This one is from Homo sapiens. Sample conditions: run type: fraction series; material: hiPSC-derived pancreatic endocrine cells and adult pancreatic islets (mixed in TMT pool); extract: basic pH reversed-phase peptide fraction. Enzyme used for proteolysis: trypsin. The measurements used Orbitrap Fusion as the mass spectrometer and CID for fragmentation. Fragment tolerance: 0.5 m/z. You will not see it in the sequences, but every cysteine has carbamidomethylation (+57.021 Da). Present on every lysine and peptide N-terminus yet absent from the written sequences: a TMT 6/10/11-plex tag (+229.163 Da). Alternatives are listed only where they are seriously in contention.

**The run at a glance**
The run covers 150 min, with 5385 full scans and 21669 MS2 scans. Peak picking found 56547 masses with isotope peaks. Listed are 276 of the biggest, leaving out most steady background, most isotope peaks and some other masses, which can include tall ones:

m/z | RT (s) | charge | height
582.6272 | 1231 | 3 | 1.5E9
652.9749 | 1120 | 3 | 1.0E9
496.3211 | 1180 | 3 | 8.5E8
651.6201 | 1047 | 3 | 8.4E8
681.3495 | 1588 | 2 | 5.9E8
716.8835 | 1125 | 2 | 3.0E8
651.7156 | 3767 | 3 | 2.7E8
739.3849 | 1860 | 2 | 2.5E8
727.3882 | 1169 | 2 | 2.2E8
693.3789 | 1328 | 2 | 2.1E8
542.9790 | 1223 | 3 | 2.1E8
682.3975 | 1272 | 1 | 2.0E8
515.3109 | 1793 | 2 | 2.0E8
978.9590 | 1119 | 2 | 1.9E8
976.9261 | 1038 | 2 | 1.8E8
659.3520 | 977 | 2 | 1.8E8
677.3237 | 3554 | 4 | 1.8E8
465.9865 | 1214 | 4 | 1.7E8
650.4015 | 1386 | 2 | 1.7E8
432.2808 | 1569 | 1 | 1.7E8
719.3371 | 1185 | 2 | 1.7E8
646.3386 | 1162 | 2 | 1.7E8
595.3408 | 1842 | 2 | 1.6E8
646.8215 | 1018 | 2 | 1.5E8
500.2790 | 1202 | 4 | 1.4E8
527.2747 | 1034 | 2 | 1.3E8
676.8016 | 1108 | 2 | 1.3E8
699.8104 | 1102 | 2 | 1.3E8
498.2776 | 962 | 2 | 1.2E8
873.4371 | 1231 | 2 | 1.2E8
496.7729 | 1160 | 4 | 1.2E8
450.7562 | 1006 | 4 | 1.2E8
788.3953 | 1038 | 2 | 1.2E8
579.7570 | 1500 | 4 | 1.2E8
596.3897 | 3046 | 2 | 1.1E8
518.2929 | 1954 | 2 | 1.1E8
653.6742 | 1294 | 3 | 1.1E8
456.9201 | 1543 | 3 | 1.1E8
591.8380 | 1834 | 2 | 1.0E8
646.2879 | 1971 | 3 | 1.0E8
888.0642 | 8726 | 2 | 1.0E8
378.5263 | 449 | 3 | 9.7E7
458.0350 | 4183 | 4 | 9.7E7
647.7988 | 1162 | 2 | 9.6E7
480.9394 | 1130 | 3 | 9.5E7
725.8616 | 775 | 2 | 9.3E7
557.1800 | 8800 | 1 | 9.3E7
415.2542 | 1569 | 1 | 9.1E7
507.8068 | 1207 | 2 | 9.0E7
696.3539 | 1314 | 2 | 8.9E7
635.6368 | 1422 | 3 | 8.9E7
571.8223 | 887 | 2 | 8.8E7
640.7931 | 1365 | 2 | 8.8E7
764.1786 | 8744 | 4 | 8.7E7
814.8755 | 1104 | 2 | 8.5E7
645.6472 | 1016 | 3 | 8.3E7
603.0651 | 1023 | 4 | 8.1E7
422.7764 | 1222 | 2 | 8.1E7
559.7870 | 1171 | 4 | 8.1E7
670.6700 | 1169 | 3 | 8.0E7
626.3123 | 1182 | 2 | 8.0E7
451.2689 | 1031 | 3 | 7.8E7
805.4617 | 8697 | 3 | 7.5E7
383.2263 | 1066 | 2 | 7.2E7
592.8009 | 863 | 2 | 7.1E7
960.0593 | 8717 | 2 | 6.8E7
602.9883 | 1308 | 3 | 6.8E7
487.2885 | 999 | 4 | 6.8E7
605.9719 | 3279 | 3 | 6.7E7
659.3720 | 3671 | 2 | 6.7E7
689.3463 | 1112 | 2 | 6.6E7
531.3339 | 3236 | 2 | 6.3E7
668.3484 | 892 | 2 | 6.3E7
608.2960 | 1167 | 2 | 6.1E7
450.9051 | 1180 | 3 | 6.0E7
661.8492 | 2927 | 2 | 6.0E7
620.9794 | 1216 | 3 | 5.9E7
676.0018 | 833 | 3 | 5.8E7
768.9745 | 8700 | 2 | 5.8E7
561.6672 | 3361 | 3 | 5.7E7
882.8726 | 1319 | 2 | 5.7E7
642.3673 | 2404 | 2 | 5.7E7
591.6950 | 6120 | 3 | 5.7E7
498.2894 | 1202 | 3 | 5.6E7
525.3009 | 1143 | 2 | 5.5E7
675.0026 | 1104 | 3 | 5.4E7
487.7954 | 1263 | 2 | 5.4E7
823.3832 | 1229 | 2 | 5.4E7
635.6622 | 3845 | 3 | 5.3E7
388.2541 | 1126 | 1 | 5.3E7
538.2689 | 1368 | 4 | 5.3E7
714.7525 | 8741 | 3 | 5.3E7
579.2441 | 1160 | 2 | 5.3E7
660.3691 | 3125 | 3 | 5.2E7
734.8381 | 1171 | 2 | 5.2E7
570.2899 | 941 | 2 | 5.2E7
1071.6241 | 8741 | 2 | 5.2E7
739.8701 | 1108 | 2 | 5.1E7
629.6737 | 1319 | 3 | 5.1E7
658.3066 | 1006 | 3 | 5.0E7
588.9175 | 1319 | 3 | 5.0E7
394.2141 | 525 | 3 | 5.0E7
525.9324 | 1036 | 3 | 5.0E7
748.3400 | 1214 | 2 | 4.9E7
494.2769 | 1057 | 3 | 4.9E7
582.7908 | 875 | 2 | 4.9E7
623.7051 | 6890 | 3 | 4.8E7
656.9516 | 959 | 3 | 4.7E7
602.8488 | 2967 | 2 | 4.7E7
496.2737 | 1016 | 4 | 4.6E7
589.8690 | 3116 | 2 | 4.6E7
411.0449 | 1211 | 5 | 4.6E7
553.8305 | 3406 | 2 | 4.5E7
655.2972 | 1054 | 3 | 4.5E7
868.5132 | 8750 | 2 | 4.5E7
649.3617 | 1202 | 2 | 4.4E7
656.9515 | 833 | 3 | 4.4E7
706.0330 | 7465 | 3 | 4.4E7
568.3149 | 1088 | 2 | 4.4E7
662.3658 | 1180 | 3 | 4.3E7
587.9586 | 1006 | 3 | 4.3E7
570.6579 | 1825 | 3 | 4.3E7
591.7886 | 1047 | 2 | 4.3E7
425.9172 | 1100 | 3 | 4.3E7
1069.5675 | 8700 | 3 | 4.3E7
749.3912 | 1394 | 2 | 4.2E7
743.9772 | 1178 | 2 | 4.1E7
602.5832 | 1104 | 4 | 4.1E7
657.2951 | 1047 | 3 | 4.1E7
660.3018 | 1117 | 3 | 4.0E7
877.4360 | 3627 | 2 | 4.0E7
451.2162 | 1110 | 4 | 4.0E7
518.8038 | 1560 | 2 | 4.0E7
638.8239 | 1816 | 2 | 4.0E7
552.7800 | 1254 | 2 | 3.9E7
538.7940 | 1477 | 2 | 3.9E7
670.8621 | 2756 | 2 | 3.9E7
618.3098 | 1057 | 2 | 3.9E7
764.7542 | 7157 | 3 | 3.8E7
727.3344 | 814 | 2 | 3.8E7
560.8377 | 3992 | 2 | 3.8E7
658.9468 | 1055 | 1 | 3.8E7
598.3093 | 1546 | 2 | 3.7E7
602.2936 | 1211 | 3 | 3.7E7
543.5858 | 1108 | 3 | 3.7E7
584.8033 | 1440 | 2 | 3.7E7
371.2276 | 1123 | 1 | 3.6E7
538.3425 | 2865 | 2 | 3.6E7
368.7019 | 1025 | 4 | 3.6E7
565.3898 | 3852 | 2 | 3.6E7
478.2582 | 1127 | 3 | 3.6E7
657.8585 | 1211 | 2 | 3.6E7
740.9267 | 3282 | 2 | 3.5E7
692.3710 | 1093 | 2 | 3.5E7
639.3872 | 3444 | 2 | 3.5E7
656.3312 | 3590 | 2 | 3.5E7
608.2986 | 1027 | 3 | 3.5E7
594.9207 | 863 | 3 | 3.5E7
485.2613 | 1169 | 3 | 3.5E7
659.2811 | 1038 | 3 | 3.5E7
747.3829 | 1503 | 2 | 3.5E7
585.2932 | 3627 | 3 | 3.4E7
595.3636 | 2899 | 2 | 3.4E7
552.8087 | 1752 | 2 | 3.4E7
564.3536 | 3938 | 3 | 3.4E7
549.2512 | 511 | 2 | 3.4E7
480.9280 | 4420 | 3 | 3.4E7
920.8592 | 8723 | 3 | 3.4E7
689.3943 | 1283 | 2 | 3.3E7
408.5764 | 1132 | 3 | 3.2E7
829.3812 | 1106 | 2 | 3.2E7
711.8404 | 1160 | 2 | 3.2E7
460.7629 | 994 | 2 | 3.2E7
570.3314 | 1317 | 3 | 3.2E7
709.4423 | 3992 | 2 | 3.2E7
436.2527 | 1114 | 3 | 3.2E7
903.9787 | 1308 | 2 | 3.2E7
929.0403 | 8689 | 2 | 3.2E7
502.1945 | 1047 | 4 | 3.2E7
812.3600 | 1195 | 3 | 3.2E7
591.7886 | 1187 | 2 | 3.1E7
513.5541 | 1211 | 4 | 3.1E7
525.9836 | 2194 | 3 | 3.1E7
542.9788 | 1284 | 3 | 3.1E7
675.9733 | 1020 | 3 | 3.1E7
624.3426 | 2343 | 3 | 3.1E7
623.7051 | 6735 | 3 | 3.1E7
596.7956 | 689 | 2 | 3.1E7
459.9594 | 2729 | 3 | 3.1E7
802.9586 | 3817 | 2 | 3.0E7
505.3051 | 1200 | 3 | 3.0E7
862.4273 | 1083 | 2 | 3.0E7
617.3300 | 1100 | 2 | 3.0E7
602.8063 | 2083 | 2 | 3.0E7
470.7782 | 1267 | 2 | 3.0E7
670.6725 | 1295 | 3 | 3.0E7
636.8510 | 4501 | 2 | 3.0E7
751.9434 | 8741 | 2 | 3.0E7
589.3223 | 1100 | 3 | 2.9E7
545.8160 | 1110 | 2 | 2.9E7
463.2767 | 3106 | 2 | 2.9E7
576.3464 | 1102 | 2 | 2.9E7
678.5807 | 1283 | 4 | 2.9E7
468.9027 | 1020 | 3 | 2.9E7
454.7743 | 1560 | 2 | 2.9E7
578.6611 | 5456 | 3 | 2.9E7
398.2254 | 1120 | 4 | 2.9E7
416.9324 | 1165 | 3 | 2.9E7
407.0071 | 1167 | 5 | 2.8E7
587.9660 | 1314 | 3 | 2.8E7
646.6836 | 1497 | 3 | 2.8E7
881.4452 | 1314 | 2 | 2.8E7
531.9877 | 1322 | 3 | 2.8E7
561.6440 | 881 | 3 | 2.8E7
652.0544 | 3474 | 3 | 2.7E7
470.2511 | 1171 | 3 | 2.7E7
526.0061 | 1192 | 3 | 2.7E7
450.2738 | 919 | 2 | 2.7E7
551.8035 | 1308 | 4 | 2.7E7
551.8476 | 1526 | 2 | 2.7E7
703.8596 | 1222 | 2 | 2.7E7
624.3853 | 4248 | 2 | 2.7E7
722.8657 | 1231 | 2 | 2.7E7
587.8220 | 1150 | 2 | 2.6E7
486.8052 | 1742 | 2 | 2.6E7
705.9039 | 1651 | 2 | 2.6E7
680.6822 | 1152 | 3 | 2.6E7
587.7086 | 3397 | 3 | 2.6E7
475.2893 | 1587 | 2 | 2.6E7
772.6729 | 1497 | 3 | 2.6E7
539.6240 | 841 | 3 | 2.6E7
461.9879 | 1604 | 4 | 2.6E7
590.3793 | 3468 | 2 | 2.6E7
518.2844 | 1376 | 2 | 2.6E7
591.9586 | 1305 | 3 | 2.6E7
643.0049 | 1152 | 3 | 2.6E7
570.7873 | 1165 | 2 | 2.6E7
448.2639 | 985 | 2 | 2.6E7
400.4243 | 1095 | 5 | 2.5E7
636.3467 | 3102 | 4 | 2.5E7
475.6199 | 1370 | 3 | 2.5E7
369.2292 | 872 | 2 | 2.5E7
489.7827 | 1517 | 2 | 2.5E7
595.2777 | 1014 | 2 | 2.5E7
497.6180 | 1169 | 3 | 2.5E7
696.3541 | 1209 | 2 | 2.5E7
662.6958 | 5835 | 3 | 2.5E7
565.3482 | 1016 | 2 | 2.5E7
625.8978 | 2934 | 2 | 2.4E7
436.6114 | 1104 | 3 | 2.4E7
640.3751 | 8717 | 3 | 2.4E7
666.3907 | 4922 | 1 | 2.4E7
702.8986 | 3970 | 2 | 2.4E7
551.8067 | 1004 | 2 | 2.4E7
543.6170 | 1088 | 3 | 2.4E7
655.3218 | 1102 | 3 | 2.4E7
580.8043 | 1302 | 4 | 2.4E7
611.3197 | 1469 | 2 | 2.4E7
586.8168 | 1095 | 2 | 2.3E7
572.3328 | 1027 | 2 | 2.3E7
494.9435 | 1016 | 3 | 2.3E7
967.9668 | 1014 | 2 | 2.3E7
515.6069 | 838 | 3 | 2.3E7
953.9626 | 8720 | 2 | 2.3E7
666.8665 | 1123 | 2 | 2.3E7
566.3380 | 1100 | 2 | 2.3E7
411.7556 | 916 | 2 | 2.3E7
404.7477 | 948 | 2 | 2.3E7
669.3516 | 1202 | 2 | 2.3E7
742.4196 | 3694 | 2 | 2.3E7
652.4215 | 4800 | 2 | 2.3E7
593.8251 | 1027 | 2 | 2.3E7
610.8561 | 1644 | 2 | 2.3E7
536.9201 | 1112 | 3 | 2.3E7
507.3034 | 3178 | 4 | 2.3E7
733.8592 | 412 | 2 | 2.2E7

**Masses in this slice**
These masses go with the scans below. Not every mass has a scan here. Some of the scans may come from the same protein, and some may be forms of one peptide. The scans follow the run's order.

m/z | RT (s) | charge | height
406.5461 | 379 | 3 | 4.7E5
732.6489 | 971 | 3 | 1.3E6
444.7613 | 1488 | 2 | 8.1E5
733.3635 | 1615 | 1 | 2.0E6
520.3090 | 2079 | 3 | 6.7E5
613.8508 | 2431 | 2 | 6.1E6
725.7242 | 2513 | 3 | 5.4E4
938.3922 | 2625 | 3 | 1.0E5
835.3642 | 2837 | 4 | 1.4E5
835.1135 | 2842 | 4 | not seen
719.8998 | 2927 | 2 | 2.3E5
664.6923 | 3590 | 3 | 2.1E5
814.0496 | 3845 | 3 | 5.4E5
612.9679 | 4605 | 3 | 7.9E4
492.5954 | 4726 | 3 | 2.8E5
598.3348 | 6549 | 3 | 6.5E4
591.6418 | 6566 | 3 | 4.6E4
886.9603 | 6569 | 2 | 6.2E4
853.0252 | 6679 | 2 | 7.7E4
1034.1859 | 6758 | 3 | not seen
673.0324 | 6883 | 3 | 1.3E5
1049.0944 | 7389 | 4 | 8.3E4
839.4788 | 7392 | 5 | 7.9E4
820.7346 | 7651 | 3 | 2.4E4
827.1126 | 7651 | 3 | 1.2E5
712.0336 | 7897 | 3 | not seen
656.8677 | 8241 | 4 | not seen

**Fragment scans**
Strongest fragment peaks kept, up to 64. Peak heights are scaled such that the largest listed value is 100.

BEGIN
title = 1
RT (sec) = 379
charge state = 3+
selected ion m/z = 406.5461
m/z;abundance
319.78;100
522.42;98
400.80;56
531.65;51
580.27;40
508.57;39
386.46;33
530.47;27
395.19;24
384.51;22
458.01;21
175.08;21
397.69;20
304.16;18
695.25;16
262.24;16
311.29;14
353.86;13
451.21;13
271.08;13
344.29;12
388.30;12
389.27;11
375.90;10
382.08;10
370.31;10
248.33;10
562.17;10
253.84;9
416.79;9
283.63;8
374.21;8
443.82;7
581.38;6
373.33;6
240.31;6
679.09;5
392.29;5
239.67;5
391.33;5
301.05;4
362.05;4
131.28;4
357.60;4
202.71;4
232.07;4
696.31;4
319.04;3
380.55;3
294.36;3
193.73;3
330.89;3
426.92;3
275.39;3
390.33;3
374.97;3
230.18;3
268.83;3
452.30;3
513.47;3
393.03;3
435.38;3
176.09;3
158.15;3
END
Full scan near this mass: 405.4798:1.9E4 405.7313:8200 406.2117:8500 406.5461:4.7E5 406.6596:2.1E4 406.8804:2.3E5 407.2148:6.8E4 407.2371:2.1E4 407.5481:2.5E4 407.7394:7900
Explained peaks: 175.08 is y1; 304.16 is y2; 451.21 is y3; 580.27 is y4; 695.25 is y5; 416.79 is y6 2+; 262.24 is b2 2+; 319.78 is b3 2+; 384.51 is b4 2+; 458.01 is b5 2+; 522.42 is b6 2+; 400.80 is precursor-H2O 3+; 452.30 is y3 iso1; 581.38 is y4 iso1; 696.31 is y5 iso1
Sequence: RHDEFER
Match probability: 0.99

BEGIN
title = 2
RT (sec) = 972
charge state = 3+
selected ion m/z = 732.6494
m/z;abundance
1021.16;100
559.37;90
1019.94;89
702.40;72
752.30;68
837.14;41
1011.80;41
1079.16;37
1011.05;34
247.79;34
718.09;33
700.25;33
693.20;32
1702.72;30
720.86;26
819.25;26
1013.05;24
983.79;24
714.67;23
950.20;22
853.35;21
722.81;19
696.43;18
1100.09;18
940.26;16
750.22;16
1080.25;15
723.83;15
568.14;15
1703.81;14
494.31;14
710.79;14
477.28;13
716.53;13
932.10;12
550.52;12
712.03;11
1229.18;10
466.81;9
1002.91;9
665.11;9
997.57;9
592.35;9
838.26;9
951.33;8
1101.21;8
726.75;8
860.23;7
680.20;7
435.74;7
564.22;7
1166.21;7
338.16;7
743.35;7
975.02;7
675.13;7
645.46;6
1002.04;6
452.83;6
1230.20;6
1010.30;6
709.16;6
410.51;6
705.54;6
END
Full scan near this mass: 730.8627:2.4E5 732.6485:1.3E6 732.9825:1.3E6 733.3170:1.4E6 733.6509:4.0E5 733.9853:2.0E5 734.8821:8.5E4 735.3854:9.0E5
Explained peaks: 494.31 is y3; 247.79 is y3 2+; 435.74 is y6 2+; 559.37 is y8 2+; 680.20 is y10 2+; 752.30 is y12 2+; 860.23 is y14 2+; 940.26 is y15 2+; 564.22 is b3; 693.20 is b4; 750.22 is b5; 837.14 is b6; 950.20 is b7; 1079.16 is b8; 1166.21 is b9; 1702.72 is b13; 1011.80 is b15 2+; 743.35 is y12-H2O 2+; 675.13 is b4-H2O; 819.25 is b6-H2O; 665.11 is a4; 550.52 is y8-NH3 2+ or y8-H2O 2+; 714.67 is b11 2+ or y11-H2O 2+; 932.10 is b7-H2O or y15-NH3 2+; 726.75 is precursor-H2O 3+; 838.26 is b6 iso1; 951.33 is b7 iso1; 1080.25 is b8 iso1; 1703.81 is b13 iso1
Sequence: SCSEGSIESCTCDYRR
Match probability: 0.99

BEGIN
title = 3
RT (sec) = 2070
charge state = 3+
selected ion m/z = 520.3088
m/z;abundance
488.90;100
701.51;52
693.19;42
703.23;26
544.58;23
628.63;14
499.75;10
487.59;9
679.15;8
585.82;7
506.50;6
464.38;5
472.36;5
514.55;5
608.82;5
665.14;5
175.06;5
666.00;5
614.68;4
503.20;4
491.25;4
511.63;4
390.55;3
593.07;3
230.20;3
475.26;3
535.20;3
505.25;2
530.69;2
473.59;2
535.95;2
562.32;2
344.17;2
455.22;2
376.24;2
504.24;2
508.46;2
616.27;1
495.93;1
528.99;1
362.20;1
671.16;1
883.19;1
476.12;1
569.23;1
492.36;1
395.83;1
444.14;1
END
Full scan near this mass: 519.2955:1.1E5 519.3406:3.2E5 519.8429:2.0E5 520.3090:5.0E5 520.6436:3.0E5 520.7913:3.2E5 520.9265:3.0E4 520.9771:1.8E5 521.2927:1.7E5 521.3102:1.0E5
Explained peaks: 175.06 is y1; 503.20 is b2; 487.59 is b4 2+; 544.58 is b5 2+; 593.07 is b6 2+; 628.63 is b7 2+; 693.19 is b8 2+; 475.26 is a2; 514.55 is precursor-H2O 3+; 504.24 is b2 iso1
Sequence: CLIKNPAER
Match probability: 0.99

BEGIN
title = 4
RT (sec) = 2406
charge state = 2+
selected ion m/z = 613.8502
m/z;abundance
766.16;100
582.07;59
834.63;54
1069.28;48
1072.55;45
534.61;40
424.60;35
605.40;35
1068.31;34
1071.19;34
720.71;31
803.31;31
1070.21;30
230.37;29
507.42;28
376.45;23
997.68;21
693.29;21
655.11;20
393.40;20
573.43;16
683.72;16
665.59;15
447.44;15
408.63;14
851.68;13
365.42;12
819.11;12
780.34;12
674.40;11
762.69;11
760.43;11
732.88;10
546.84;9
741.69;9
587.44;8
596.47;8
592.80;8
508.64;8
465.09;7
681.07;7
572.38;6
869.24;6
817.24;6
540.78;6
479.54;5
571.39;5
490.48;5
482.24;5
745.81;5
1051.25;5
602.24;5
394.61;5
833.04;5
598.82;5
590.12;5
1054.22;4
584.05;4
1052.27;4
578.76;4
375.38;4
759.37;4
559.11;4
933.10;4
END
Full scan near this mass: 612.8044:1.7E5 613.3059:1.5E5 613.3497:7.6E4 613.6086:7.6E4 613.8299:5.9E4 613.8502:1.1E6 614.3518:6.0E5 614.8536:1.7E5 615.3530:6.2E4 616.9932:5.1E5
Explained peaks: 376.45 is y1; 534.61 is b3; 851.68 is b6; 447.44 is y2 or b2; 762.69 is y5-H2O or b5-H2O; 780.34 is b5 or y5
Sequence: GCSFVAK
Match probability: 0.90

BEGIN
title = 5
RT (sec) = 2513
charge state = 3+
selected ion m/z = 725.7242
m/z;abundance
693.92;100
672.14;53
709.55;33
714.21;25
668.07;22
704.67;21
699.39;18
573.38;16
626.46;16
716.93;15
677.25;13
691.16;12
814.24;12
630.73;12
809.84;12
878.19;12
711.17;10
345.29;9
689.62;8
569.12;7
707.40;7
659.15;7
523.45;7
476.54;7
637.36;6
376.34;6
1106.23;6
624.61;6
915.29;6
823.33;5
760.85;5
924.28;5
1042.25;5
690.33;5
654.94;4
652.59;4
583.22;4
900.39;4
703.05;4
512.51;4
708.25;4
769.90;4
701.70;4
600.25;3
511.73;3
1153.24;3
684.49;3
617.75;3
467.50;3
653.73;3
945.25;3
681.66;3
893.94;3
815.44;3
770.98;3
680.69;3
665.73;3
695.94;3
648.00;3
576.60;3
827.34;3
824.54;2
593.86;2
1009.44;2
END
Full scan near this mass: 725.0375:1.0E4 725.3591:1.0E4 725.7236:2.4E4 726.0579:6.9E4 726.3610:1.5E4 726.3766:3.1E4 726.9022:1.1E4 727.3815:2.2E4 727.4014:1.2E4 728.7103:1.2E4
Explained peaks: 376.34 is y1; 523.45 is y2; 637.36 is y3; 345.29 is b1; 714.21 is b4; 512.51 is b7 2+; 626.46 is b9 2+; 677.25 is b10 2+; 769.90 is b12 2+; 672.14 is y10-H2O 2+; 668.07 is b10-H2O 2+; 573.38 is a3
Sequence: N[Deamidated]QQITHANNTVSNFK
Match probability: 0.55
Other candidates: NQQITHANN[Deamidated]TVSNFK [0.20]; NQQITHAN[Deamidated]NTVSNFK [0.20]
Positional isomers that this scan does not fully resolve.

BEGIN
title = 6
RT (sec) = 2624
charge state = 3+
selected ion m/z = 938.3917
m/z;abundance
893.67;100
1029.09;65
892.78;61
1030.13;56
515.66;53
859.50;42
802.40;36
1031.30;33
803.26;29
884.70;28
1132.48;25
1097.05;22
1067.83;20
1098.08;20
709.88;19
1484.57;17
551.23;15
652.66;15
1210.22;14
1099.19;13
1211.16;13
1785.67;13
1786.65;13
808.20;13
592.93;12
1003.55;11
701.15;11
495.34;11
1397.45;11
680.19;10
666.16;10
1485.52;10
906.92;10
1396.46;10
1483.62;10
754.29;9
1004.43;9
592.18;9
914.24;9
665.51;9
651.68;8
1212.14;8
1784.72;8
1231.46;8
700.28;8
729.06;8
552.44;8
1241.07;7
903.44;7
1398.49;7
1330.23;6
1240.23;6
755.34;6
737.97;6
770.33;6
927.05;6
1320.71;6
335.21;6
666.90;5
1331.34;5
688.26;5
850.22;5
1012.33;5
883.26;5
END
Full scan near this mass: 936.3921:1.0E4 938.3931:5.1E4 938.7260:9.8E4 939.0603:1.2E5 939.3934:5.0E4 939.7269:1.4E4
Explained peaks: 551.23 is y4; 680.19 is y5; 808.20 is y6; 1097.05 is y8; 1210.22 is y9; 1396.46 is y11; 1784.72 is y15; 892.78 is y15 2+; 754.29 is b5; 914.24 is b6; 1029.09 is b7; 515.66 is b7 2+; 592.18 is b9 2+; 1330.23 is b10; 666.16 is b10 2+; 737.97 is b12 2+; 802.40 is b13 2+; 1003.55 is b16 2+; 1067.83 is b17 2+; 1240.23 is b20 2+; 700.28 is b11-H2O 2+; 1231.46 is b20-NH3 2+ or b20-H2O 2+; 1211.16 is y9 iso1; 1331.34 is b10 iso1; 1397.45 is y11 iso1
Sequence: GAHCVCDPGFSGELCEQESECR
Match probability: 0.99

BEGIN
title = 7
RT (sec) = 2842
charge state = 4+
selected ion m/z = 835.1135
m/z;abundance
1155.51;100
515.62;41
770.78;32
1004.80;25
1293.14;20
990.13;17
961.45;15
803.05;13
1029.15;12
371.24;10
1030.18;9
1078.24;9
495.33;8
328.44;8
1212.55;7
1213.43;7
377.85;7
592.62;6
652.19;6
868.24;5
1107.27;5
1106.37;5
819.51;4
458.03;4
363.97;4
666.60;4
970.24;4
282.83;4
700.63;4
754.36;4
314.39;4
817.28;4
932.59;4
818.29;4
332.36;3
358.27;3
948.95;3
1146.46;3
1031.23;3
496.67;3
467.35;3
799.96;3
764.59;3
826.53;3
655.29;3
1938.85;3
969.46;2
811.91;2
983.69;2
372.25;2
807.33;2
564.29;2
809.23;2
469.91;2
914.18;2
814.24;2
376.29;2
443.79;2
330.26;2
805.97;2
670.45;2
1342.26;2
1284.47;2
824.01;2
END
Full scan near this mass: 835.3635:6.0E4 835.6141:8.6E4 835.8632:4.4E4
Against scan 6, the neutral mass is about 524.27 Da heavier. Shared peaks include that scan's b5, b7 and b7 2+.
Explained peaks: 371.24 is y3; 868.24 is y14 2+; 1004.80 is y17 2+; 1078.24 is y18 2+; 1106.37 is y19 2+; 770.78 is y20 3+; 1212.55 is y21 2+; 358.27 is b2; 495.33 is b3; 655.29 is b4; 328.44 is b4 2+; 754.36 is b5; 377.85 is b5 2+; 1029.15 is b7; 515.62 is b7 2+; 990.13 is b24 3+; 330.26 is a2; 467.35 is a3; 372.25 is y3 iso1; 1030.18 is b7 iso1
Sequence: GAHCVCDPGFSGELCEQESECRGDPVR
Match probability: 0.99

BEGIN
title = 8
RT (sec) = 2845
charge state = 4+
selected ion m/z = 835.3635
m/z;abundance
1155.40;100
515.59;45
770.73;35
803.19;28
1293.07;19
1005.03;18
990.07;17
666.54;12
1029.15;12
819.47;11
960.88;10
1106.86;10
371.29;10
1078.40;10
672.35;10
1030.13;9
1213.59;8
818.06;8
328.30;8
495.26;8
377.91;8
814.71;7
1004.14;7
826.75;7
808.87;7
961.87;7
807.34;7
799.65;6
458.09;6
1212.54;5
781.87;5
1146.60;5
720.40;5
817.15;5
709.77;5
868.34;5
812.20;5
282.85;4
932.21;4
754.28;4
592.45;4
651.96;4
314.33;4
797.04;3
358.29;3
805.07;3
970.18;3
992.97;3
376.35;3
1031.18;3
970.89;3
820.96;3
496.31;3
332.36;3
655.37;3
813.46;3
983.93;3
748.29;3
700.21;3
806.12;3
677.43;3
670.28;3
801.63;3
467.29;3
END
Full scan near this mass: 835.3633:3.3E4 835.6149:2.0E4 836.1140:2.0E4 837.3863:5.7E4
Explained peaks: 371.29 is y3; 960.88 is y16 2+; 1078.40 is y18 2+; 1106.86 is y19 2+; 1155.40 is y20 2+; 770.73 is y20 3+; 1212.54 is y21 2+; 358.29 is b2; 495.26 is b3; 655.37 is b4; 754.28 is b5; 515.59 is b7 2+; 990.07 is b24 3+; 467.29 is a3; 496.31 is b3 iso1
Sequence: GAHCVCDPGFSGELCEQESECRGDPVR selected as M+1
Match probability: 0.90
Other candidates: GAHCVCDPGFSGELCEQ[Deamidated]ESECRGDPVR [0.05]
Either deamidation, or the instrument picked a heavier isotope.

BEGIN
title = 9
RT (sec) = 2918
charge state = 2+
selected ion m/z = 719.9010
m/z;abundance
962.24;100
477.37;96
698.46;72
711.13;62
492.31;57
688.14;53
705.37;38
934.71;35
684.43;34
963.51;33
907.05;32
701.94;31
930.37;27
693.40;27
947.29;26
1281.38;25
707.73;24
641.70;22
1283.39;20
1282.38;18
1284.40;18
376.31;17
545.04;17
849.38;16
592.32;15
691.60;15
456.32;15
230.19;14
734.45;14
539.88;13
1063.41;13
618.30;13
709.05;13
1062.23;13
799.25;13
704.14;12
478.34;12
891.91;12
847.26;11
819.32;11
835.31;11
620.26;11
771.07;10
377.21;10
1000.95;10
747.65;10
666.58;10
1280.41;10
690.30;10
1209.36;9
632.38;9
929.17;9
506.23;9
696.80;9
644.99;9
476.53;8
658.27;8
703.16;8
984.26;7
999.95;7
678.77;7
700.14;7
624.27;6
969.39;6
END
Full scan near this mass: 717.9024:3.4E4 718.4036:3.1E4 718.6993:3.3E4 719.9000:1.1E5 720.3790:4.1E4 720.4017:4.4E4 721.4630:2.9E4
Explained peaks: 376.31 is y1; 477.37 is y2; 705.37 is y4; 819.32 is y5; 947.29 is y6; 492.31 is b2; 620.26 is b3; 734.45 is b4; 847.26 is b5; 962.24 is b6; 1063.41 is b7; 592.32 is y3 or a3; 711.13 is precursor-H2O 2+; 478.34 is y2 iso1
Sequence: FDQNLDTK
Match probability: 0.99

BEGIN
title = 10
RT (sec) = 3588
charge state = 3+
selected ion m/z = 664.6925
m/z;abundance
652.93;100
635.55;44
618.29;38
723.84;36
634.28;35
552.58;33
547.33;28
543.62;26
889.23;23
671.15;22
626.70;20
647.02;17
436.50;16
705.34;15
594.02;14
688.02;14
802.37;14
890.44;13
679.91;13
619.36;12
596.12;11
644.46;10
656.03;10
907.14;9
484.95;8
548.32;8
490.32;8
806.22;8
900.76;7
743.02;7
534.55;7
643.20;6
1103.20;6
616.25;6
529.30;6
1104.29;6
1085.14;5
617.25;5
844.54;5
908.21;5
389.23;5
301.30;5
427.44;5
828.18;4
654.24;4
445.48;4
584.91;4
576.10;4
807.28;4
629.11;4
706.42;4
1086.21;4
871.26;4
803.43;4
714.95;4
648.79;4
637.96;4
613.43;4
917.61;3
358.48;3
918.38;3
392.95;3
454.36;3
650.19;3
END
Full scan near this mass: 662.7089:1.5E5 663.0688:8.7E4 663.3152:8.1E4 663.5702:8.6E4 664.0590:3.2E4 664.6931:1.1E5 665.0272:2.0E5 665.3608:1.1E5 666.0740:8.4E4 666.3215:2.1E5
Explained peaks: 389.23 is y3; 490.32 is y4; 547.33 is y5; 634.28 is y6; 705.34 is y7; 454.36 is y9 2+; 552.58 is y11 2+; 596.12 is y12 2+; 688.02 is y14 2+; 301.30 is b1; 618.29 is b4; 594.02 is b10 2+; 644.46 is b11 2+; 679.91 is b12 2+; 723.84 is b13 2+; 529.30 is y5-H2O; 616.25 is y6-H2O; 635.55 is b11-H2O 2+; 802.37 is b6 or b15 2+; 548.32 is y5 iso1; 619.36 is b4 iso1; 706.42 is y7 iso1
Sequence: APGYPSSPVTTASGTTLR
Match probability: 0.99

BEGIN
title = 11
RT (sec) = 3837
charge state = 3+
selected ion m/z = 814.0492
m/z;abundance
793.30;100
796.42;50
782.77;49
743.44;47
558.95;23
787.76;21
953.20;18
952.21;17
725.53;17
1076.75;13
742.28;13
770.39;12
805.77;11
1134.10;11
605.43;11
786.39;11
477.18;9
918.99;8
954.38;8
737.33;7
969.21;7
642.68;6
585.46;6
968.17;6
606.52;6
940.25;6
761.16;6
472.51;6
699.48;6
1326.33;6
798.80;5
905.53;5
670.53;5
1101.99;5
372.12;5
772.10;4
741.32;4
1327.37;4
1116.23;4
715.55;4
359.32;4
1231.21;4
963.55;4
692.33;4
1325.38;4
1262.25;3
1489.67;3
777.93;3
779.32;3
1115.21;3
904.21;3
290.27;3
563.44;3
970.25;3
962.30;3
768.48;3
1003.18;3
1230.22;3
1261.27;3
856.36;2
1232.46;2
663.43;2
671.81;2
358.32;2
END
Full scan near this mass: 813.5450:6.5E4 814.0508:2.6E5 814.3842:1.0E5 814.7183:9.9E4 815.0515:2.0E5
Explained peaks: 290.27 is y2; 605.43 is y5; 742.28 is y6; 952.21 is y8; 477.18 is y8 2+; 692.33 is b4; 663.43 is b9 2+; 793.30 is b11 2+
Sequence: M[Oxidation]ADELYNQDYPIHSVEDR
Match probability: 0.99

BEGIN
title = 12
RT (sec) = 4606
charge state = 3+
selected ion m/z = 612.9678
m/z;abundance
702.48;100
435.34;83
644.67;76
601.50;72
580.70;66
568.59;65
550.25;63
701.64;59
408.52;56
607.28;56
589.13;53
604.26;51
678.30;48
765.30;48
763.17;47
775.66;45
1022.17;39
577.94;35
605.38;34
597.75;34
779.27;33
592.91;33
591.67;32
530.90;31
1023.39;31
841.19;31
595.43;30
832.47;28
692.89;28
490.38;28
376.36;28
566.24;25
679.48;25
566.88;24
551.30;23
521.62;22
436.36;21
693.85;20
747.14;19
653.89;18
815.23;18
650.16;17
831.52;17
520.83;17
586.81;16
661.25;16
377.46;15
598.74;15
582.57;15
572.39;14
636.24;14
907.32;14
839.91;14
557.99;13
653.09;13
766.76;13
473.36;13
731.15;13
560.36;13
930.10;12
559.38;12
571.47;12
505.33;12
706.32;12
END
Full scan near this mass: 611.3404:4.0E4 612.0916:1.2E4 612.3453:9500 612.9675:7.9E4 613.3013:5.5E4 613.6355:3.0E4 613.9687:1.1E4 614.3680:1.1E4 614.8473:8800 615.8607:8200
Explained peaks: 435.34 is y3; 550.25 is y4; 678.30 is y5; 815.23 is y6; 408.52 is y6 2+; 731.15 is y11 2+; 490.38 is b2; 650.16 is b3; 779.27 is b4; 907.32 is b5; 580.70 is b7 2+; 644.67 is b8 2+; 701.64 is b9 2+; 775.66 is b10 2+; 661.25 is y5-NH3; 692.89 is b9-H2O 2+; 607.28 is precursor-H2O 3+; 436.36 is y3 iso1; 551.30 is y4 iso1; 679.48 is y5 iso1
Sequence: FICEQDHQN[Deamidated]FLR
Match probability: 0.98

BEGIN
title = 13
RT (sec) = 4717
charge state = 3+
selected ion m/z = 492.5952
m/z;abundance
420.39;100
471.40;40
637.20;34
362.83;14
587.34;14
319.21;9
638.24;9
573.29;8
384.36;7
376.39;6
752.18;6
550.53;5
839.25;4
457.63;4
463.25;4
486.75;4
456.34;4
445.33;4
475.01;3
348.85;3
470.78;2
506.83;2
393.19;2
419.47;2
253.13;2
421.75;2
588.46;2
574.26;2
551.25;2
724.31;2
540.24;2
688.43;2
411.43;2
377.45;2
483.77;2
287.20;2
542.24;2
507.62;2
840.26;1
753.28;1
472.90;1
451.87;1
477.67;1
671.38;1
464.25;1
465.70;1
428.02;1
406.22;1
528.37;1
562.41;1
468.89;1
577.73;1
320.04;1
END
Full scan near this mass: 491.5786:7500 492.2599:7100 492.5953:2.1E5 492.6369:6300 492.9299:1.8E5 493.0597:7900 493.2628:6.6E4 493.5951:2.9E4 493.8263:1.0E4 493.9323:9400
Explained peaks: 393.19 is y3; 637.20 is y5; 319.21 is y5 2+; 752.18 is y6; 445.33 is y7 2+; 456.34 is b2; 587.34 is b3; 362.83 is b4 2+; 839.25 is b5; 420.39 is b5 2+; 486.75 is precursor-H2O 3+; 588.46 is b3 iso1; 638.24 is y5 iso1; 753.28 is y6 iso1; 840.26 is b5 iso1
Sequence: IIMHDPFAM[Oxidation]R
Match probability: 0.90
Other candidates: FMETTM[Oxidation]NK [0.05]
Another sequence also explains some of the peaks.

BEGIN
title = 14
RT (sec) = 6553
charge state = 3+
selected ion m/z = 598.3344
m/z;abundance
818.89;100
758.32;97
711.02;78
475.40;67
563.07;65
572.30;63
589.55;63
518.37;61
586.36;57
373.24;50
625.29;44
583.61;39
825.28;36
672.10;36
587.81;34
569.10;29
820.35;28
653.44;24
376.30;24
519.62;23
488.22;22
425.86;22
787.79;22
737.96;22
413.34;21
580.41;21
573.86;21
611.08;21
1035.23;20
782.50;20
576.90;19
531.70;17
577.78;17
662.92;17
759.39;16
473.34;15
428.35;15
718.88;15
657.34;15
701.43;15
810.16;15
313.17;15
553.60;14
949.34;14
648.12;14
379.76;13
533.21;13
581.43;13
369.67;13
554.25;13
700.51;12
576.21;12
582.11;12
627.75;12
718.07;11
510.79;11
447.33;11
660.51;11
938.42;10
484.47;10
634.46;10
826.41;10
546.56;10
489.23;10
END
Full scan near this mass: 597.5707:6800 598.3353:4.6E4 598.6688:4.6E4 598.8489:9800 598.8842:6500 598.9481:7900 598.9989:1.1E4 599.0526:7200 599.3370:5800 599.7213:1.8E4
Explained peaks: 373.24 is y3; 488.22 is y4; 625.29 is y5; 369.67 is y6 2+; 825.28 is y7; 413.34 is y7 2+; 938.42 is y8; 518.37 is y9 2+; 572.30 is b3; 758.32 is b4; 653.44 is b9 2+; 711.02 is b10 2+; 810.16 is b12 2+; 554.25 is b3-H2O; 489.23 is y4 iso1; 826.41 is y7 iso1
Sequence: QTLWPLSIHDPTR
Match probability: 0.99

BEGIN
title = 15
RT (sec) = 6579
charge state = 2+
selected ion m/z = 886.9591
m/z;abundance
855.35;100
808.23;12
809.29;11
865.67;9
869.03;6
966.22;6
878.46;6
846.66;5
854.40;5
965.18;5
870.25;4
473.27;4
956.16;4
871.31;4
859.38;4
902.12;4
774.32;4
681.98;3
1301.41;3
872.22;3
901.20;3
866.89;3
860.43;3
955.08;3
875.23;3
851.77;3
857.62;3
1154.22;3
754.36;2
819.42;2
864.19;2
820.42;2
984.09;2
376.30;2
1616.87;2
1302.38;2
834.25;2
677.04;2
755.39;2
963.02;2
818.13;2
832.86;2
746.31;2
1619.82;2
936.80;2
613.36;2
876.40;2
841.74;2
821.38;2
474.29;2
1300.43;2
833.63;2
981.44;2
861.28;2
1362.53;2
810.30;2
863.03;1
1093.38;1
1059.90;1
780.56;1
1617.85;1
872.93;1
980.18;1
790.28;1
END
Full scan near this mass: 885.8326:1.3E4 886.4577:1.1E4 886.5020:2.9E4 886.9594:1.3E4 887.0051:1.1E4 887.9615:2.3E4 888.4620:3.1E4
Explained peaks: 376.30 is y1; 473.27 is y2; 965.18 is y6; 808.23 is b5; 955.08 is b6; 474.29 is y2 iso1
Sequence: VCFGDFPTM[Oxidation]PK
Match probability: 0.90

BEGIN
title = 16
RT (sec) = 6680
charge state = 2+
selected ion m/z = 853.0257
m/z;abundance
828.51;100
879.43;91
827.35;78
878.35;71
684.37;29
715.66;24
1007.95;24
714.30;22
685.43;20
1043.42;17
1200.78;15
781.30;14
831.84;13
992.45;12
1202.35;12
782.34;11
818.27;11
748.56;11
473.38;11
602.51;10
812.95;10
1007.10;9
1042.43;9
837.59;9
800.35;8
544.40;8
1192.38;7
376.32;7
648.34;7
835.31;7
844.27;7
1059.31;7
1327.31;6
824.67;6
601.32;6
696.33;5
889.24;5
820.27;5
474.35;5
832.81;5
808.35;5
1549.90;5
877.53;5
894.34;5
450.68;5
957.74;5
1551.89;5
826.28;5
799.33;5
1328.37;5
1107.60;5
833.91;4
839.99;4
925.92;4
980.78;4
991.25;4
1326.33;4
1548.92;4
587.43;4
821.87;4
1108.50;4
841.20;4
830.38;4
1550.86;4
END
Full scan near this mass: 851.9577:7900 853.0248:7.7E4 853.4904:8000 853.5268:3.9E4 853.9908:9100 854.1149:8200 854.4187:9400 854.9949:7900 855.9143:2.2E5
Explained peaks: 684.37 is y5; 781.30 is y6; 878.35 is y7; 601.32 is b5; 714.30 is b6; 827.35 is b7; 696.33 is b6-H2O
Sequence: GGGLSLLPPPPGGK
Match probability: 0.99

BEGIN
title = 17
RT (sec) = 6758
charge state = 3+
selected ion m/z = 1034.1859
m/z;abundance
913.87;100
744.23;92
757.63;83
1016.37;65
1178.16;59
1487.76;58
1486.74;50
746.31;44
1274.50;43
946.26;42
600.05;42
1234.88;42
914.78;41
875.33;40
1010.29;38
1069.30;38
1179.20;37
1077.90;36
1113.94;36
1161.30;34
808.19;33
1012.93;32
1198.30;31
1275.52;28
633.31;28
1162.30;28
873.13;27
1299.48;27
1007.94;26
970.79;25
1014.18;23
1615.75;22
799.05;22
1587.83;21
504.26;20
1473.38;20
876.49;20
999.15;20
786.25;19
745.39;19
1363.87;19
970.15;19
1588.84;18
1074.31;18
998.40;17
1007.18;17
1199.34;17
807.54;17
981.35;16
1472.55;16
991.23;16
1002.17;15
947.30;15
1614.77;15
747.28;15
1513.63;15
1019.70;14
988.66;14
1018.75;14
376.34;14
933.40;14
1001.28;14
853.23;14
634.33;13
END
Explained peaks: 376.34 is y1; 504.26 is y2; 633.31 is y3; 746.31 is y4; 875.33 is y5; 946.26 is y6; 1074.31 is y7; 1161.30 is y8; 1274.50 is y9; 1486.74 is y11; 1587.83 is y12; 1016.37 is y15 2+; 744.23 is b4; 873.13 is b5; 1069.30 is b7; 1198.30 is b8; 600.05 is b8 2+; 1513.63 is b10; 757.63 is b10 2+; 1614.77 is b11; 808.19 is b11 2+; 913.87 is b13 2+; 970.79 is b14 2+; 1077.90 is b16 2+; 1178.16 is b18 2+; 1234.88 is b19 2+; 1299.48 is b20 2+; 634.33 is y3 iso1; 745.39 is b4 iso1; 747.28 is y4 iso1; 876.49 is y5 iso1; 947.30 is y6 iso1; 1162.30 is y8 iso1; 1199.34 is b8 iso1; 1275.52 is y9 iso1; 1588.84 is y12 iso1
Sequence: RDQDEPVEWETPDLSQAEIEQK
Match probability: 0.99

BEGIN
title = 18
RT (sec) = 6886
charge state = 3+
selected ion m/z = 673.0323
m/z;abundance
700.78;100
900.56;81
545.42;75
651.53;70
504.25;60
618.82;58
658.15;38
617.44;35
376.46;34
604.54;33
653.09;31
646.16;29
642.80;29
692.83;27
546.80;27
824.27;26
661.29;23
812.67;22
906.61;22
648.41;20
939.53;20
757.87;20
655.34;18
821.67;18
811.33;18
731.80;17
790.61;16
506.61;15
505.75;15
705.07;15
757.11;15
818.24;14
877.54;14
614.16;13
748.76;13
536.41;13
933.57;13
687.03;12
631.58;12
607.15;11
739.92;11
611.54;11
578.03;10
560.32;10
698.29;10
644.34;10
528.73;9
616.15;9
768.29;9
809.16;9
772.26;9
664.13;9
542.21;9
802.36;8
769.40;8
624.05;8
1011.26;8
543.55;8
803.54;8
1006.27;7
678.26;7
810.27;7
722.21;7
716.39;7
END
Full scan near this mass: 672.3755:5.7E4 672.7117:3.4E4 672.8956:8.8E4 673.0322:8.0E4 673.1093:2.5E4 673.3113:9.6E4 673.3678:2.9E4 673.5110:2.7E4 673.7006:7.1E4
Explained peaks: 376.46 is y1; 504.25 is y2; 617.44 is y3; 716.39 is y4; 546.80 is y7 2+; 698.29 is b4; 811.33 is b5; 578.03 is b8 2+; 651.53 is b9 2+; 700.78 is b10 2+; 821.67 is b12 2+
Sequence: FASYINNDM[Oxidation]VLQK
Match probability: 0.99

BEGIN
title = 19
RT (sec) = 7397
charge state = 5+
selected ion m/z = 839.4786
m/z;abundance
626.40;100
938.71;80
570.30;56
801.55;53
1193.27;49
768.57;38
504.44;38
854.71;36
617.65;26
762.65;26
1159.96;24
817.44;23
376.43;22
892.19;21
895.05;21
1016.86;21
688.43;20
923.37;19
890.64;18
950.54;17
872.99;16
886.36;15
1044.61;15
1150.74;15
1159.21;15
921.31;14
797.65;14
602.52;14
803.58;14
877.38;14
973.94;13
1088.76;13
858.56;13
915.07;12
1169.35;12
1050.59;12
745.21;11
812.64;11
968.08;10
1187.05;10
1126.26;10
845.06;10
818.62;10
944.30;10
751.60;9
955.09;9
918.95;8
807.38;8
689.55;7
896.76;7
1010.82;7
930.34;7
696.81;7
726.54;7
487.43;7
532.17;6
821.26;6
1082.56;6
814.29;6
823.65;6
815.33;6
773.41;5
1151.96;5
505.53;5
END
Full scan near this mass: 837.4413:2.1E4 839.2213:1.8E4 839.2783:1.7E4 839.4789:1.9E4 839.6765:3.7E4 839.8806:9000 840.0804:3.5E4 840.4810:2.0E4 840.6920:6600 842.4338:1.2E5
Explained peaks: 376.43 is y1; 504.44 is y2; 617.65 is y3; 688.43 is y4; 817.44 is y5; 896.76 is y15 2+; 1159.96 is y21 2+; 797.65 is b8 2+; 854.71 is b9 2+; 938.71 is b11 2+; 768.57 is b16 3+; 801.55 is b17 3+; 950.54 is b22 3+; 487.43 is y2-NH3; 505.53 is y2 iso1; 689.55 is y4 iso1; 818.62 is y5 iso1
Sequence: KKPTPIQLNPAPDGSAVNGTSSAETNLEALQK
Match probability: 0.99

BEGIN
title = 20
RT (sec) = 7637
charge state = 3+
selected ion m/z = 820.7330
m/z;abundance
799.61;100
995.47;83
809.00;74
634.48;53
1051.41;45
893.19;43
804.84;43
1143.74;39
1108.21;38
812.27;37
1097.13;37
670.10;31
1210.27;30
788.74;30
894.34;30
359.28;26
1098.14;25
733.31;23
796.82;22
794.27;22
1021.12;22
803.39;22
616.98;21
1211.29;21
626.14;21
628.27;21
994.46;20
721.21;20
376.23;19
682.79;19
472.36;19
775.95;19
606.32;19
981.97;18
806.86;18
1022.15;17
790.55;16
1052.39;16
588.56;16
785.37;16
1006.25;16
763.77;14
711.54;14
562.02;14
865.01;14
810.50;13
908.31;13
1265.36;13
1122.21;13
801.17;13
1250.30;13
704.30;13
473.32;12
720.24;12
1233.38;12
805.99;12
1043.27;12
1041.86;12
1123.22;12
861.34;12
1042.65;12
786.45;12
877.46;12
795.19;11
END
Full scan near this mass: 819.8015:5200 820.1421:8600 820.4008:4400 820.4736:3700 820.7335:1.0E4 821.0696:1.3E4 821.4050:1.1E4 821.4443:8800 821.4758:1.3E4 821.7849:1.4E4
Explained peaks: 733.31 is y6; 893.19 is y7; 1021.12 is y8; 1122.21 is y9; 562.02 is y9 2+; 1250.30 is y11; 704.30 is b4; 1097.13 is b7; 1210.27 is b8; 634.48 is b9 2+; 670.10 is b10 2+; 720.24 is b11 2+; 1051.41 is b16 2+; 1108.21 is b17 2+; 1143.74 is b18 2+; 801.17 is b5-H2O; 894.34 is y7 iso1; 1022.15 is y8 iso1; 1098.14 is b7 iso1; 1123.22 is y9 iso1; 1211.29 is b8 iso1
Sequence: TCNVDYDIGATQCNFILAR
Match probability: 0.99

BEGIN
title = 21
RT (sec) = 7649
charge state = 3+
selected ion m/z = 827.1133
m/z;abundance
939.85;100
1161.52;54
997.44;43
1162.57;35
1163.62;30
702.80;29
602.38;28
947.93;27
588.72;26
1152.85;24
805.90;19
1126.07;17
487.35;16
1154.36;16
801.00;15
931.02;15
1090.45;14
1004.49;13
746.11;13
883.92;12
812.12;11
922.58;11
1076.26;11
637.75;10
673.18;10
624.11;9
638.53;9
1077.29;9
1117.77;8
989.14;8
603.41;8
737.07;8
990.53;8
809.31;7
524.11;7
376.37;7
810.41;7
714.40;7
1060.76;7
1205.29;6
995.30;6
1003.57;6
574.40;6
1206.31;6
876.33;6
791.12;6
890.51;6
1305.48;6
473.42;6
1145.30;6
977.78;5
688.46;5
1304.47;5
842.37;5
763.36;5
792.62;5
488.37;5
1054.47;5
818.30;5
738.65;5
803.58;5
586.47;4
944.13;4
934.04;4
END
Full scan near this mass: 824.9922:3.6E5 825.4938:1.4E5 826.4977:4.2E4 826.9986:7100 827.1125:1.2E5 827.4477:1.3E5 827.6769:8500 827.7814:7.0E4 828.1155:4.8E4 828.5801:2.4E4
Explained peaks: 473.42 is y4; 586.47 is y5; 714.40 is y6; 842.37 is y7; 939.85 is y14 2+; 997.44 is y15 2+; 1090.45 is y17 2+; 487.35 is b3; 602.38 is b4; 524.11 is b6 2+; 588.72 is b7 2+; 702.80 is b9 2+; 746.11 is b10 2+; 883.92 is b12 2+; 947.93 is b13 2+; 1004.49 is b14 2+; 1060.76 is b15 2+; 1117.77 is b16 2+; 574.40 is a4; 488.37 is b3 iso1
Sequence: AADDSKEVESFQQLLNAR
Match probability: 0.99

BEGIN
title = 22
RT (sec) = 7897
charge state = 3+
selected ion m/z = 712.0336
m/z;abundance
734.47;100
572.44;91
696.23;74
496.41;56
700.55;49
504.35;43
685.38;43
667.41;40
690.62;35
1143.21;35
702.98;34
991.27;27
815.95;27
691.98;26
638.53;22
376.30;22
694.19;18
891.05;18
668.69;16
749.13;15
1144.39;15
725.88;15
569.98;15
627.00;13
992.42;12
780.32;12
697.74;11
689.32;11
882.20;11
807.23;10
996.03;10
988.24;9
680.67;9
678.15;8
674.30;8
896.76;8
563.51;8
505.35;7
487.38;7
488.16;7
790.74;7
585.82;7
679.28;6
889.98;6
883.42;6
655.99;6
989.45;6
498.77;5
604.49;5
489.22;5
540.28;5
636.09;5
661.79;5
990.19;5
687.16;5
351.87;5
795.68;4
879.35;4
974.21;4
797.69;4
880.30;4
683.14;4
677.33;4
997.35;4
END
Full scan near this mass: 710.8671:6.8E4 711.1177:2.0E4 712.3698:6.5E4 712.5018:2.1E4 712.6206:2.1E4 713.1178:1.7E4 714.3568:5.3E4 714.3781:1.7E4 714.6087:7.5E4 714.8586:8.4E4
Explained peaks: 376.30 is y1; 504.35 is y2; 667.41 is y3; 780.32 is y4; 569.98 is y7 2+; 627.00 is y8 2+; 700.55 is y9 2+; 749.13 is y10 2+; 879.35 is y12 2+; 638.53 is b3; 498.77 is b6 2+; 572.44 is b7 2+; 678.15 is b9 2+; 734.47 is b10 2+; 815.95 is b11 2+; 496.41 is y6 2+ or a2; 505.35 is y2 iso1
Sequence: FM[Oxidation]NPFNM[Oxidation]PNLYQK
Match probability: 0.99

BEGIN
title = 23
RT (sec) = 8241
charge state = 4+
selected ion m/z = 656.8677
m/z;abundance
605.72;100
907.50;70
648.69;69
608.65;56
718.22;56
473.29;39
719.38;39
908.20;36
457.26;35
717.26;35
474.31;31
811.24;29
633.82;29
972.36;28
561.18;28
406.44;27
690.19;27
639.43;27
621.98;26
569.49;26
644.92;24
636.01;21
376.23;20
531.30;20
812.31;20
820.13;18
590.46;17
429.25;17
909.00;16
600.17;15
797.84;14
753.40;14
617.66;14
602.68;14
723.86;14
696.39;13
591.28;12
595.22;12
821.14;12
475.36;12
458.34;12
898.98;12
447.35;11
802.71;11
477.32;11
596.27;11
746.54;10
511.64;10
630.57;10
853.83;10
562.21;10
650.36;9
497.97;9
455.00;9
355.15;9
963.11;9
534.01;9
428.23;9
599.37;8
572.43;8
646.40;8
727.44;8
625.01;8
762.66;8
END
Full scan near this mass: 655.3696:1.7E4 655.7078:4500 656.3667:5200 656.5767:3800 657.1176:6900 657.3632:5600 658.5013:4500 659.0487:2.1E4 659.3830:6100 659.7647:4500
Explained peaks: 820.13 is y6; 696.39 is y9 2+; 907.50 is y13 2+; 457.26 is b2; 811.24 is b5; 908.20 is b6; 458.34 is b2 iso1; 812.31 is b5 iso1; 821.14 is y6 iso1
Sequence: VQPQEPLVLKDVENTDWR
Match probability: 0.95

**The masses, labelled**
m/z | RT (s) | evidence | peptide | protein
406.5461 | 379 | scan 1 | RHDEFER | GCG
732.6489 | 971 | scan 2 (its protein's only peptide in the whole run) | SCSEGSIESCTCDYRR | WNT1 (rests on one peptide)
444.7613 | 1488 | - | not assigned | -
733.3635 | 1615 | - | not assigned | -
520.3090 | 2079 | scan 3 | CLIKNPAER | MAP2K1 (or a close relative)
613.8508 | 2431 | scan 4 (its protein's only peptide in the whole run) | GCSFVAK | GTF3A (rests on one peptide)
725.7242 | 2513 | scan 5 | N[Deamidated]QQITHANNTVSNFK (site uncertain) | HSPH1
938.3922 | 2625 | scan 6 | GAHCVCDPGFSGELCEQESECR | SLIT1
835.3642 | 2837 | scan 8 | GAHCVCDPGFSGELCEQESECRGDPVR selected as M+1 | SLIT1
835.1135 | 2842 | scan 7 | GAHCVCDPGFSGELCEQESECRGDPVR | SLIT1
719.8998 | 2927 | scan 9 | FDQNLDTK | CTSV
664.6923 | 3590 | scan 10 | APGYPSSPVTTASGTTLR | CHD8
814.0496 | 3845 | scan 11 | M[Oxidation]ADELYNQDYPIHSVEDR | GATM
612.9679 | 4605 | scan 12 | FICEQDHQN[Deamidated]FLR | HSPH1
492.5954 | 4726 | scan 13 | IIMHDPFAM[Oxidation]R | -
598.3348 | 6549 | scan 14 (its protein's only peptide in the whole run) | QTLWPLSIHDPTR | TPRG1L (rests on one peptide)
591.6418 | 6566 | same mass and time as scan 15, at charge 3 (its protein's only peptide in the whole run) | VCFGDFPTM[Oxidation]PK | ELAC2 (rests on one peptide)
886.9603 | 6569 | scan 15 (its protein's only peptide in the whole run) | VCFGDFPTM[Oxidation]PK | ELAC2 (rests on one peptide)
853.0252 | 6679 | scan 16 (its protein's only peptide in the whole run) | GGGLSLLPPPPGGK | NECAP1 (rests on one peptide)
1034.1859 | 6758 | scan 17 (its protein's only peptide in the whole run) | RDQDEPVEWETPDLSQAEIEQK | RASSF1 (rests on one peptide)
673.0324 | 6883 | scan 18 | FASYINNDM[Oxidation]VLQK | SIAE
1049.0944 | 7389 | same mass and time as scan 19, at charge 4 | KKPTPIQLNPAPDGSAVNGTSSAETNLEALQK | MAP2K1
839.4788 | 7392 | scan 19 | KKPTPIQLNPAPDGSAVNGTSSAETNLEALQK | MAP2K1
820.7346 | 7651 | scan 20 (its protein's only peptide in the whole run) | TCNVDYDIGATQCNFILAR | AEBP1 (rests on one peptide)
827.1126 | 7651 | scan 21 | AADDSKEVESFQQLLNAR | VPS52
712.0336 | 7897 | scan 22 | FM[Oxidation]NPFNM[Oxidation]PNLYQK | STIP1
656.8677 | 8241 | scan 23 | VQPQEPLVLKDVENTDWR | SPINT1

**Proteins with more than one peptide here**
- Scans 3 and 19: 2 peptides of Dual specificity mitogen-activated protein kinase kinase 1 (MAP2K1, Q02750). These scans cover residues 4-35 and 341-349 of its 393 residues. 1 of the peptides could also come from a close relative.
- Scans 5 and 12: 2 peptides of Heat shock protein 105 kDa (HSPH1, Q92598). These scans cover residues 54-68 and 656-667 of its 858 residues.
- Scans 6, 7 and 8: 2 peptides of Slit homolog 1 protein (SLIT1, O75093). These scans cover residues 1439-1465 of its 1534 residues.